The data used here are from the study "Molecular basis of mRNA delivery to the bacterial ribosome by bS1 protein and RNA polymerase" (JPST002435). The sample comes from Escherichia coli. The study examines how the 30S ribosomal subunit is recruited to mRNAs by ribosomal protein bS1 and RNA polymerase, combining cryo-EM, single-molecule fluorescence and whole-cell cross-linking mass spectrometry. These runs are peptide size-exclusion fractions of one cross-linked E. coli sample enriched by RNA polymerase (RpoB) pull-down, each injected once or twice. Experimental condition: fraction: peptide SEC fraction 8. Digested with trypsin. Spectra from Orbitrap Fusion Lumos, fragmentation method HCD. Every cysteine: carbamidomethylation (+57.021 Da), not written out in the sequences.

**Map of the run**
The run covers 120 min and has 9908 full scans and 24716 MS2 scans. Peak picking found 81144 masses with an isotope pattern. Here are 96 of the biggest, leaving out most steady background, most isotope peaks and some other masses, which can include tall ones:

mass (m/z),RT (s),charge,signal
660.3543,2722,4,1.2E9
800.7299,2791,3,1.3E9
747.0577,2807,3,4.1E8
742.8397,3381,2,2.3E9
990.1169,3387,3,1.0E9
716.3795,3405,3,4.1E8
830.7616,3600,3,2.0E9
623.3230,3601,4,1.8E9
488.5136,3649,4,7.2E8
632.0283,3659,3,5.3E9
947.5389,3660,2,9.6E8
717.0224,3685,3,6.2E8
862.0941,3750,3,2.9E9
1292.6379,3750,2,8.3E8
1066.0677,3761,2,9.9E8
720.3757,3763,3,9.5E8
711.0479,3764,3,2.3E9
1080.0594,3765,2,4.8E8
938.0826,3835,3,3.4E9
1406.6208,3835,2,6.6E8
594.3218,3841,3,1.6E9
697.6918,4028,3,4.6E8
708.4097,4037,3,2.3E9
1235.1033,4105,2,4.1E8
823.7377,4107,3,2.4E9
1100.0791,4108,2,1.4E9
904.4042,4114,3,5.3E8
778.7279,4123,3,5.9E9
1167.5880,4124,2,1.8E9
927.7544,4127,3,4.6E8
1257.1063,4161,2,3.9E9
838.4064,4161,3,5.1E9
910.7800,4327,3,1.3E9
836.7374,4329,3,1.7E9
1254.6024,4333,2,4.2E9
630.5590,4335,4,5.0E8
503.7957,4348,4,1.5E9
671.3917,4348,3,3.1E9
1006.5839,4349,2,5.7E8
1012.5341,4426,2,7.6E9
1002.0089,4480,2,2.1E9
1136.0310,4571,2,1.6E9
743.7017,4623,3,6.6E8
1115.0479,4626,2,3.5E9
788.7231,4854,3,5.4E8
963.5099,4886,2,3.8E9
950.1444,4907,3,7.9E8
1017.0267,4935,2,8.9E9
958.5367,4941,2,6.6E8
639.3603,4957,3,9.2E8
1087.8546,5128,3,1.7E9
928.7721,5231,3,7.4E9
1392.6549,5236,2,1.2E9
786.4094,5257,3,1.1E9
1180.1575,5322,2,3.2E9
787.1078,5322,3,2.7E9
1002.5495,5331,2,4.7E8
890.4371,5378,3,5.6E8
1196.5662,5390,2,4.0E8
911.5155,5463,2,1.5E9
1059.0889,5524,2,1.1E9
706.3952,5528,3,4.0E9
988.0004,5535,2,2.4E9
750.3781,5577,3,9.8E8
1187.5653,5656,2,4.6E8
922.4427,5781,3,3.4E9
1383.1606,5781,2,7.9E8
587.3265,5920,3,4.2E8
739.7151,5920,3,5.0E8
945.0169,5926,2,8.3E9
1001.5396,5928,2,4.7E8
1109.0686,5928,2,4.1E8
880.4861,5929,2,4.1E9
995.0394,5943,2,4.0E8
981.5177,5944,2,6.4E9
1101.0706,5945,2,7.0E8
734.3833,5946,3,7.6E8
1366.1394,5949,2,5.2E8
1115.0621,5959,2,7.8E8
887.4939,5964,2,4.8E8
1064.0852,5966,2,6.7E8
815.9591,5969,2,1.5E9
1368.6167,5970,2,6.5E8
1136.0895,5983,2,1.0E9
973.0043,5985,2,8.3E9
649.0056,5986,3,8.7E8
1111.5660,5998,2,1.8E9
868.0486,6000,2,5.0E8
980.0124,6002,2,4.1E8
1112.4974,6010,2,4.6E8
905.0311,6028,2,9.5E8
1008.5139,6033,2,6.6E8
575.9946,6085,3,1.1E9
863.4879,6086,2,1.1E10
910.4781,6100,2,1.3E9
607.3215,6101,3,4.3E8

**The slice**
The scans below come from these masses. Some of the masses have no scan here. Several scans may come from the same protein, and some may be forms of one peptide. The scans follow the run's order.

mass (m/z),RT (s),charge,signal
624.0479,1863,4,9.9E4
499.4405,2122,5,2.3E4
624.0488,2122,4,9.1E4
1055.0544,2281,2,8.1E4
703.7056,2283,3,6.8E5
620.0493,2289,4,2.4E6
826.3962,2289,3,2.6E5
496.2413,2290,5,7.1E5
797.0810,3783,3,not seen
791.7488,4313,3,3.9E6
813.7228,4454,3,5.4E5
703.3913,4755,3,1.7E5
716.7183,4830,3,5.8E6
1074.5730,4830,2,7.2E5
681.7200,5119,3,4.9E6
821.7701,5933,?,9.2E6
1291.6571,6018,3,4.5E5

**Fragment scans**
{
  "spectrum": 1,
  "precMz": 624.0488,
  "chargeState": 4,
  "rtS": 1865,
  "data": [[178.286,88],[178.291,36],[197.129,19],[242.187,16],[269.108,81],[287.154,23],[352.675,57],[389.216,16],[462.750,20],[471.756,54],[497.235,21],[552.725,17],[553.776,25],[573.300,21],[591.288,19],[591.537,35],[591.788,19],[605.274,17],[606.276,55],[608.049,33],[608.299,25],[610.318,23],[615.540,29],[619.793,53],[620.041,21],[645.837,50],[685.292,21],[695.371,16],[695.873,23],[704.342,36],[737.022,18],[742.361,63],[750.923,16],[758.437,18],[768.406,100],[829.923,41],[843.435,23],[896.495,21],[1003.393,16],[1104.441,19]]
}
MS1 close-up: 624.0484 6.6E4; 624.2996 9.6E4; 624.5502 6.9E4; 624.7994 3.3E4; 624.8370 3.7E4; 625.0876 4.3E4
Peak annotations: 685.292 [y5] | 1003.393 [y8] | 1104.441 [y9] | 552.725 [y9^2] | 742.361 [y20^3] | 591.288 [y21^4] | 269.108 [b2] | 497.235 [b9^2] | 553.776 [b10^2] | 610.318 [b11^2] | 645.837 [b12^2] | 695.371 [b13^2] | 608.049 [precursor-CH4SO^4] | 619.793 [precursor-NH3^4] | 591.537 [y21^4 M+1] | 591.788 [y21^4 M+2] | 608.299 [precursor-CH4SO^4 M+1] | 620.041 [precursor-NH3^4 M+1] | 695.873 [b13^2 M+1]
Candidate peptides:
#1 MHAEGRPVDILAVTGNM[+15.9949]DEEHR (0.90)
Source protein: Surface composition regulator (glgS, P64244)

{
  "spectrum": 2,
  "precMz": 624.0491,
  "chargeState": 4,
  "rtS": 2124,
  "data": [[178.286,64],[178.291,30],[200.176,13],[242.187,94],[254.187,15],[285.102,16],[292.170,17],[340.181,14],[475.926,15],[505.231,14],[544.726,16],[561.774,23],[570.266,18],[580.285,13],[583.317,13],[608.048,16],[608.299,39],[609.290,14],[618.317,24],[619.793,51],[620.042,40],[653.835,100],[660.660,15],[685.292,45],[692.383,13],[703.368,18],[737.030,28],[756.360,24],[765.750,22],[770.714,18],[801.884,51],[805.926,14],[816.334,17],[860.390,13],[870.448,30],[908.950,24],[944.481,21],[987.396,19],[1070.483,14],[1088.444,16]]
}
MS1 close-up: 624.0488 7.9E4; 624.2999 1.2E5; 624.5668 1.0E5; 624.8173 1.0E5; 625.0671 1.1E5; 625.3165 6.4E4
Peak annotations: 570.266 [y4] | 685.292 [y5] | 816.334 [y6] | 987.396 [y8] | 1088.444 [y9] | 544.726 [y9^2] | 737.030 [y20^3] | 285.102 [b2] | 505.231 [b9^2] | 561.774 [b10^2] | 618.317 [b11^2] | 653.835 [b12^2] | 703.368 [b13^2] | 608.048 [precursor-CH4SO^4] | 619.793 [precursor-NH3^4] | 608.299 [precursor-CH4SO^4 M+1] | 620.042 [precursor-NH3^4 M+1]
Candidate peptides:
#1 M[+15.9949]HAEGRPVDILAVTGNMDEEHR (0.90)
Source protein: Surface composition regulator (glgS, P64244)
Probably co-isolated: GKEQHVTIPAHQVNAEFFEEGK (4+, m/z 624.57): 580.285 [b5] | 609.290 [y5] | 756.360 [y6] | 1070.483 [y9]

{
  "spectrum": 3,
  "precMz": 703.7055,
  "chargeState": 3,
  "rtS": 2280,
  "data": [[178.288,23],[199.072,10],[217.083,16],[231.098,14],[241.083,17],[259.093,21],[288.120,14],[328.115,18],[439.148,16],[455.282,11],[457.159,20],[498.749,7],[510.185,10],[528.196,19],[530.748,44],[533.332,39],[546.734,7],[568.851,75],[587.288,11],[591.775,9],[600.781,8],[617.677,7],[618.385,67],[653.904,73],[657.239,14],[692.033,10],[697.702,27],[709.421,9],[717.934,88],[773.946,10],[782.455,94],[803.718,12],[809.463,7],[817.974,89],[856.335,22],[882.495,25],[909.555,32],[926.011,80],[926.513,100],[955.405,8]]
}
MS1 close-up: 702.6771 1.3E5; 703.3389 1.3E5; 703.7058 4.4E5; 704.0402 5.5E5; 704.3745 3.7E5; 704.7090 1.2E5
Peak annotations: 909.555 [y8] | 455.282 [y8^2] | 533.332 [y9^2] | 568.851 [y10^2] | 618.385 [y11^2] | 653.904 [y12^2] | 717.934 [y13^2] | 782.455 [y14^2] | 817.974 [y15^2] | 882.495 [y16^2] | 926.011 [y17^2] | 617.677 [y17^3] | 259.093 [b2] | 600.781 [b11^2] | 709.421 [y13-NH3^2] | 773.946 [y14-NH3^2] | 809.463 [y15-NH3^2] | 241.083 [b2-H2O] | 328.115 [b3-H2O] | 457.159 [b4-H2O] | 528.196 [b5-H2O] | 657.239 [b6-H2O] | 856.335 [b8-H2O] | 955.405 [b9-H2O] | 591.775 [b11-H2O^2] | 231.098 [a2] | 697.702 [precursor-H2O^3] | 199.072 [int(ES-H2O)] | 217.083 [int(ES)] | 288.120 [int(SEA)] | 926.513 [y17^2 M+1]
Candidate peptides:
#1 EESEAEQAVARPQVTVIPR (0.99)
Source protein: Poly(A) polymerase I (pcnB, P0ABF3)

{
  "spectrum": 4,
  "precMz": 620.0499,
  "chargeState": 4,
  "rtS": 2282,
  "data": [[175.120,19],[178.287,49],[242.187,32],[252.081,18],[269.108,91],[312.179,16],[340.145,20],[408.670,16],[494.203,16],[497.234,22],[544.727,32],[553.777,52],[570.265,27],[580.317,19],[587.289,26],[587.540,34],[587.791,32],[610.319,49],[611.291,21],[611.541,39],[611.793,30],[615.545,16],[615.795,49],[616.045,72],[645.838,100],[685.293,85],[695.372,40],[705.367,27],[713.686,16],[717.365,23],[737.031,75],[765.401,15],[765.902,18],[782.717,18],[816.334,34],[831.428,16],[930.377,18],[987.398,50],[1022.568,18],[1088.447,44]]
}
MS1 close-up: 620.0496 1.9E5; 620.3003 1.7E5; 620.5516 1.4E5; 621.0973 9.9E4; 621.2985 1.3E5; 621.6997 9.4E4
Compared with scan 1, this peptide measures about 16.00 Da lighter. Shared peaks include scan 1's b2, b9^2, b10^2, b11^2, b12^2, b13^2 and y5. Shifted by that mass, divided by the ion's charge: scan 1's y8 to 987.398, y9 to 1088.447, y9^2 to 544.727, y20^3 to 737.031, y21^4 to 587.289.
Peak annotations: 175.120 [y1] | 312.179 [y2] | 570.265 [y4] | 685.293 [y5] | 816.334 [y6] | 408.670 [y6^2] | 930.377 [y7] | 987.398 [y8] | 494.203 [y8^2] | 1088.447 [y9] | 544.727 [y9^2] | 737.031 [y20^3] | 782.717 [y21^3] | 587.289 [y21^4] | 269.108 [b2] | 340.145 [b3] | 497.234 [b9^2] | 553.777 [b10^2] | 610.319 [b11^2] | 645.838 [b12^2] | 695.372 [b13^2] | 831.428 [b16^2] | 765.401 [b15-H2O^2] | 615.545 [precursor-H2O^4] | 615.795 [precursor-NH3^4] | 587.540 [y21^4 M+1] | 587.791 [y21^4 M+2] | 616.045 [precursor-NH3^4 M+1] | 765.902 [b15-H2O^2 M+1]
Candidate peptides:
#1 MHAEGRPVDILAVTGNMDEEHR (0.99)
Source protein: Surface composition regulator (glgS, P64244)

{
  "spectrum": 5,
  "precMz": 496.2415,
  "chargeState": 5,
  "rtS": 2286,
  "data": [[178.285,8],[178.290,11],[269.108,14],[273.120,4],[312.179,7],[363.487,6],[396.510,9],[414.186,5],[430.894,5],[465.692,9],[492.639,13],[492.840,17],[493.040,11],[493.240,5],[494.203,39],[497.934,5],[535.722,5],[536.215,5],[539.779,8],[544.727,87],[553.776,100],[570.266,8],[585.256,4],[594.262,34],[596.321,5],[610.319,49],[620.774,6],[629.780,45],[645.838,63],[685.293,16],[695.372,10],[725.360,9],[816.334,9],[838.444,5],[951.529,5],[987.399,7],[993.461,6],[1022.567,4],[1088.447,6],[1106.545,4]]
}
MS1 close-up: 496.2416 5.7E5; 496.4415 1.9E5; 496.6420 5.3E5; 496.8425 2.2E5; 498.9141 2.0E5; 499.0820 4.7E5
The same neutral mass as scan 4, at another charge and at about the same time. Recurring here: that scan's y2, y4, y5, y6, y8, y8^2, y9 and y9^2.
Peak annotations: 312.179 [y2] | 570.266 [y4] | 685.293 [y5] | 816.334 [y6] | 465.692 [y7^2] | 987.399 [y8] | 494.203 [y8^2] | 1088.447 [y9] | 544.727 [y9^2] | 363.487 [y9^3] | 594.262 [y10^2] | 396.510 [y10^3] | 629.780 [y11^2] | 269.108 [b2] | 993.461 [b9] | 1106.545 [b10] | 553.776 [b10^2] | 610.319 [b11^2] | 645.838 [b12^2] | 430.894 [b12^3] | 695.372 [b13^2] | 535.722 [y9-H2O^2] | 536.215 [y9-NH3^2] | 585.256 [y10-H2O^2] | 620.774 [y11-H2O^2] | 492.639 [precursor-H2O^5] | 492.840 [precursor-NH3^5] | 273.120 [int(TGN)] | 493.040 [precursor-NH3^5 M+1] | 493.240 [precursor-NH3^5 M+2]
Candidate peptides:
#1 MHAEGRPVDILAVTGNMDEEHR (0.99)
Source protein: Surface composition regulator (glgS, P64244)

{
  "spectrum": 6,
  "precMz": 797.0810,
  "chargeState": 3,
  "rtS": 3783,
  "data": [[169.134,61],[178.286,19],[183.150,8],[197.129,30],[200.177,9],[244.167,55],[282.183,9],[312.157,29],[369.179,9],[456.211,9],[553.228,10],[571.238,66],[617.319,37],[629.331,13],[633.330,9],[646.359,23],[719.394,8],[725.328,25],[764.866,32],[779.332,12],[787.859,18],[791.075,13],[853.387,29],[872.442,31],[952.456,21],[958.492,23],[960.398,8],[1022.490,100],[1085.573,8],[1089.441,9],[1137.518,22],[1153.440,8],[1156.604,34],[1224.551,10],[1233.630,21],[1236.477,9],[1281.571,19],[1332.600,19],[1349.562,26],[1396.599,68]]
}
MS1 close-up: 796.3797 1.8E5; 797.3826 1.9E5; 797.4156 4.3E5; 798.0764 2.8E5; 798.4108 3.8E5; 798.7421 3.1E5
Peak annotations: 725.328 [y6] | 853.387 [y7] | 952.456 [y8] | 1233.630 [y11] | 617.319 [y11^2] | 872.442 [y17^2] | 646.359 [b6] | 1085.573 [b11] | 1156.604 [b12] | 629.331 [b6-NH3] | 791.075 [precursor-H2O^3] | 282.183 [int(API)]
Candidate peptides:
#1 IYVGNVPIGDGAPIAVQSM[+15.9949]TNTR (0.90)
Source protein: 4-hydroxy-3-methylbut-2-en-1-yl diphosphate synthase (flavodoxin) (ispG, P62622)

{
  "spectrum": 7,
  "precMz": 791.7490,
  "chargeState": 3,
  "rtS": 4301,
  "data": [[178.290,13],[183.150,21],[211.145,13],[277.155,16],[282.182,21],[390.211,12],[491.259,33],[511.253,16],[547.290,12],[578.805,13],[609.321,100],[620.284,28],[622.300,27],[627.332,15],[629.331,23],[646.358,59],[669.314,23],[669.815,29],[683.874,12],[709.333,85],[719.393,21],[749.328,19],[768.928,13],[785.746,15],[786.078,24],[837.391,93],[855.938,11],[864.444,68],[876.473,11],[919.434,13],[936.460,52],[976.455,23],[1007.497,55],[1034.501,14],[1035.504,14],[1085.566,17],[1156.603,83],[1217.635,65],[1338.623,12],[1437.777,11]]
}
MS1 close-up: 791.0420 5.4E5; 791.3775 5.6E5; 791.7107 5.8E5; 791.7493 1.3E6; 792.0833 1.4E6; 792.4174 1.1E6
Against scan 6, the neutral mass is about 16.00 Da lighter. The peaks in common include that scan's b6, b11 and b12. Moved by the same mass, divided by the ion's charge: that scan's y6 to 709.333, y7 to 837.391, y8 to 936.460, y11 to 1217.635, y11^2 to 609.321.
Peak annotations: 390.211 [y3] | 491.259 [y4] | 622.300 [y5] | 709.333 [y6] | 837.391 [y7] | 936.460 [y8] | 1007.497 [y9] | 1217.635 [y11] | 609.321 [y11^2] | 864.444 [y17^2] | 277.155 [b2] | 547.290 [b5] | 646.358 [b6] | 1085.566 [b11] | 1156.603 [b12] | 1437.777 [b15] | 919.434 [y8-NH3] | 855.938 [y17-NH3^2] | 629.331 [b6-NH3] | 785.746 [precursor-H2O^3] | 786.078 [precursor-NH3^3] | 183.150 [int(PI-CO)] | 211.145 [int(PI)] | 282.182 [int(API)] | 511.253 [int(PIGDGA)]
Candidate peptides:
#1 IYVGNVPIGDGAPIAVQSMTNTR (0.99)
Source protein: 4-hydroxy-3-methylbut-2-en-1-yl diphosphate synthase (flavodoxin) (ispG, P62622)
Probably co-isolated: TLCVVQEGFPTYGGLEGGAMER (3+, m/z 791.04): 620.284 [y6] | 749.328 [y7] | 976.455 [y10] | 1034.501 [b9]

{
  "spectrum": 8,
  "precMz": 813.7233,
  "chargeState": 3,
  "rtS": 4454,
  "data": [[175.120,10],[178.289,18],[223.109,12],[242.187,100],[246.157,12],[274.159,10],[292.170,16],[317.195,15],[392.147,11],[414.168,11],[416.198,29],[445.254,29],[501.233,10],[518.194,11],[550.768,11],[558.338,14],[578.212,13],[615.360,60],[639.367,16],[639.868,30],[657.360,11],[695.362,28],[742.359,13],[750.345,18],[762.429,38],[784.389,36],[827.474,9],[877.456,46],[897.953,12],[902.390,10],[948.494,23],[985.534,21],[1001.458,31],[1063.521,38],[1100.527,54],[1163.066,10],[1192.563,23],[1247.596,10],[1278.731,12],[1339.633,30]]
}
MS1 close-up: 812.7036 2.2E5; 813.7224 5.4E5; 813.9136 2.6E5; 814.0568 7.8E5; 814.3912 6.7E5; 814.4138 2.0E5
Peak annotations: 175.120 [y1] | 246.157 [y2] | 317.195 [y3] | 445.254 [y4] | 558.338 [y5] | 615.360 [y6] | 762.429 [y7] | 877.456 [y8] | 948.494 [y9] | 1063.521 [y10] | 1192.563 [y11] | 1339.633 [y12] | 416.198 [b4] | 742.359 [b7] | 902.390 [b8] | 1001.458 [b9] | 1100.527 [b10] | 1247.596 [b11] | 392.147 [int(FED)]
Candidate peptides:
#1 MGVQPTQCVVFEDADFGIQAAR (0.99)
Source protein: Fructose-1-phosphate phosphatase YqaB (yqaB, P77475)

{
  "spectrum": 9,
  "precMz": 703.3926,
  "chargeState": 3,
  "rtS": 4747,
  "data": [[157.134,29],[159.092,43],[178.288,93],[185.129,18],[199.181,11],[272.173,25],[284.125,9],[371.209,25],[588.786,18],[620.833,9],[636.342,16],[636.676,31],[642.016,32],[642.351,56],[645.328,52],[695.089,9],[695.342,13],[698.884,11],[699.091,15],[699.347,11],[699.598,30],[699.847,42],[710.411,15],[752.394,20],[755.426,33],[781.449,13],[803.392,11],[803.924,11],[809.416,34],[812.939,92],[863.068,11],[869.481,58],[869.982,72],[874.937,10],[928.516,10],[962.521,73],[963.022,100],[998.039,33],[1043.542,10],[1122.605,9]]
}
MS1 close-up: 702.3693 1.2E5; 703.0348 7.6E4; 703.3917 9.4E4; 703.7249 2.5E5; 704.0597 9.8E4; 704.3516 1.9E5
Peak annotations: 803.392 [y7] | 620.833 [y11^2] | 698.884 [y12^2] | 755.426 [y13^2] | 812.939 [y14^2] | 869.481 [y15^2] | 962.521 [y16^2] | 642.016 [y16^3] | 998.039 [y17^2] | 185.129 [b2] | 371.209 [b3] | 157.134 [a2] | 159.092 [W immonium] | 642.351 [y16^3 M+1] | 869.982 [y15^2 M+1] | 963.022 [y16^2 M+1]
Candidate peptides:
#1 LAWLDLRPLNIDDNALQK (0.90)
Source protein: Protein MalY (malY, P23256)

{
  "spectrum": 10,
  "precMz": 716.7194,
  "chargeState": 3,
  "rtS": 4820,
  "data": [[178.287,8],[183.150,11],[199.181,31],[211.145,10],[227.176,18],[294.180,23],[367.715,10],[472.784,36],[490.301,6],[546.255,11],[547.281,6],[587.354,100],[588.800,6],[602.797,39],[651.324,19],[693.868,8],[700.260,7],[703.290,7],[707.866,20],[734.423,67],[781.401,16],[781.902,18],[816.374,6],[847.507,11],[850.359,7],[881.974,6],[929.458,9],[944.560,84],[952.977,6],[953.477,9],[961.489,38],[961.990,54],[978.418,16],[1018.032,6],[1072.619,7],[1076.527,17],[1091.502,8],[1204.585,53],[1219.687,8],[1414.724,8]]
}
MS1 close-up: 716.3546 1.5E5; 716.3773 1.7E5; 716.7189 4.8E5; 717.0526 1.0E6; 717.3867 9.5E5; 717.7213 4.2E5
Peak annotations: 490.301 [y4] | 587.354 [y5] | 294.180 [y5^2] | 734.423 [y6] | 367.715 [y6^2] | 847.507 [y7] | 944.560 [y8] | 472.784 [y8^2] | 1072.619 [y9] | 1219.687 [y10] | 961.489 [y15^2] | 1018.032 [y16^2] | 227.176 [b2] | 816.374 [b6] | 929.458 [b7] | 1076.527 [b8] | 1204.585 [b9] | 602.797 [b9^2] | 651.324 [b10^2] | 1414.724 [b11] | 707.866 [b11^2] | 781.401 [b12^2] | 952.977 [y15-NH3^2] | 199.181 [a2] | 183.150 [int(PL-CO)] | 211.145 [int(PL)] | 781.902 [b12^2 M+1] | 953.477 [y15-NH3^2 M+1] | 961.990 [y15^2 M+1]
Candidate peptides:
#1 LLCEYHLFQPLFPTITR (0.99)
Source protein: Poly(A) polymerase I (pcnB, P0ABF3)

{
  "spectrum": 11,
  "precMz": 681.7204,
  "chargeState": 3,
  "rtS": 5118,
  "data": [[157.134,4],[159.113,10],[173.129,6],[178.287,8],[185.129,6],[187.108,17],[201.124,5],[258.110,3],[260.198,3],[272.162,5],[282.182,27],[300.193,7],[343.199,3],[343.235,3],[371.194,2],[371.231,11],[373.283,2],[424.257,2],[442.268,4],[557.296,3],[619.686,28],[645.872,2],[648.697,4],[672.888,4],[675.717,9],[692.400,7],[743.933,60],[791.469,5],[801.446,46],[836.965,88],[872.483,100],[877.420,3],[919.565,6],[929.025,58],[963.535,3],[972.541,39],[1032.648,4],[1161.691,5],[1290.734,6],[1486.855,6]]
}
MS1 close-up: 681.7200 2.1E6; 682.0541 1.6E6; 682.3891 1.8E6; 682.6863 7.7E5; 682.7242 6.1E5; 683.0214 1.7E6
Peak annotations: 260.198 [y2] | 373.283 [y3] | 692.400 [y6] | 791.469 [y7] | 919.565 [y8] | 1032.648 [y9] | 1161.691 [y10] | 1290.734 [y11] | 645.872 [y11^2] | 1486.855 [y13] | 743.933 [y13^2] | 801.446 [y14^2] | 836.965 [y15^2] | 872.483 [y16^2] | 929.025 [y17^2] | 619.686 [y17^3] | 972.541 [y18^2] | 648.697 [y18^3] | 187.108 [b2] | 300.193 [b3] | 371.231 [b4] | 442.268 [b5] | 557.296 [b6] | 963.535 [y18-H2O^2] | 282.182 [b3-H2O] | 424.257 [b5-H2O] | 159.113 [a2] | 343.235 [a4] | 675.717 [precursor-H2O^3] | 157.134 [int(LA-CO)] | 173.129 [int(SL-CO)] | 185.129 [int(LA)] | 201.124 [int(SL)] | 258.110 [int(AAD)] | 272.162 [int(SLA)] | 343.199 [int(SLAA)] | 371.194 [int(LAAD)]
Candidate peptides:
#1 VSLAADPVEEIKVGFDILK (0.99)
Source protein: 4-hydroxy-3-methylbut-2-en-1-yl diphosphate synthase (flavodoxin) (ispG, P62622)

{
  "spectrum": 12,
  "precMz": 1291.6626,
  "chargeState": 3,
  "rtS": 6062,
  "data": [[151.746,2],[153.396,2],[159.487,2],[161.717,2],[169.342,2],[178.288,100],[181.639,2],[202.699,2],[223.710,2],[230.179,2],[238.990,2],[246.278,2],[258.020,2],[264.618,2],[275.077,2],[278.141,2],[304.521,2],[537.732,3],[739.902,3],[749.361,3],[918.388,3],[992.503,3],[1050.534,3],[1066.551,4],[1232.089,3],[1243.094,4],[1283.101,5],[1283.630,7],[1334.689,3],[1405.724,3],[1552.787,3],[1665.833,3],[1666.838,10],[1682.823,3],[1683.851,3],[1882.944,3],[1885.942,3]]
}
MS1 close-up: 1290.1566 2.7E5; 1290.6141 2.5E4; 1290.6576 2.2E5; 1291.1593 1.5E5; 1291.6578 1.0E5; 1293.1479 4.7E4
Peak annotations: -
Candidate peptides: unknown

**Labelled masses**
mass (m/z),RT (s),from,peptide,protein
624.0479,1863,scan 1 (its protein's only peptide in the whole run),MHAEGRPVDILAVTGNM[+15.9949]DEEHR,glgS (rests on one peptide)
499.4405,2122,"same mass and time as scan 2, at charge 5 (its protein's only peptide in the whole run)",M[+15.9949]HAEGRPVDILAVTGNMDEEHR,glgS (rests on one peptide)
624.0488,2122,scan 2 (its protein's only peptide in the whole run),M[+15.9949]HAEGRPVDILAVTGNMDEEHR,glgS (rests on one peptide)
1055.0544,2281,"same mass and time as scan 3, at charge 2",EESEAEQAVARPQVTVIPR,pcnB
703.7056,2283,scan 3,EESEAEQAVARPQVTVIPR,pcnB
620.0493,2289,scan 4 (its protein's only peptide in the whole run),MHAEGRPVDILAVTGNMDEEHR,glgS (rests on one peptide)
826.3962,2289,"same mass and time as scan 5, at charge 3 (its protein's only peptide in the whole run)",MHAEGRPVDILAVTGNMDEEHR,glgS (rests on one peptide)
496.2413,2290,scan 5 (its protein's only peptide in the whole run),MHAEGRPVDILAVTGNMDEEHR,glgS (rests on one peptide)
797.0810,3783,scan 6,IYVGNVPIGDGAPIAVQSM[+15.9949]TNTR,ispG
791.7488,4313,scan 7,IYVGNVPIGDGAPIAVQSMTNTR,ispG
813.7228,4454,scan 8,MGVQPTQCVVFEDADFGIQAAR,yqaB
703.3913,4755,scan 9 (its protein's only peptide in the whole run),LAWLDLRPLNIDDNALQK,malY (rests on one peptide)
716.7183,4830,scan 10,LLCEYHLFQPLFPTITR,pcnB
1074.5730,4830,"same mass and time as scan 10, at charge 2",LLCEYHLFQPLFPTITR,pcnB
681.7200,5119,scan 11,VSLAADPVEEIKVGFDILK,ispG
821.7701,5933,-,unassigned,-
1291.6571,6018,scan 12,unassigned,-

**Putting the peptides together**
- Scans 3 and 10: 2 peptides of Poly(A) polymerase I (pcnB, P0ABF3). These scans cover residues 16-34 and 265-281 of its 465 residues.
- Scans 6, 7 and 11: 2 peptides of 4-hydroxy-3-methylbut-2-en-1-yl diphosphate synthase (flavodoxin) (ispG, P62622). These scans cover residues 15-37 and 238-256 of its 372 residues.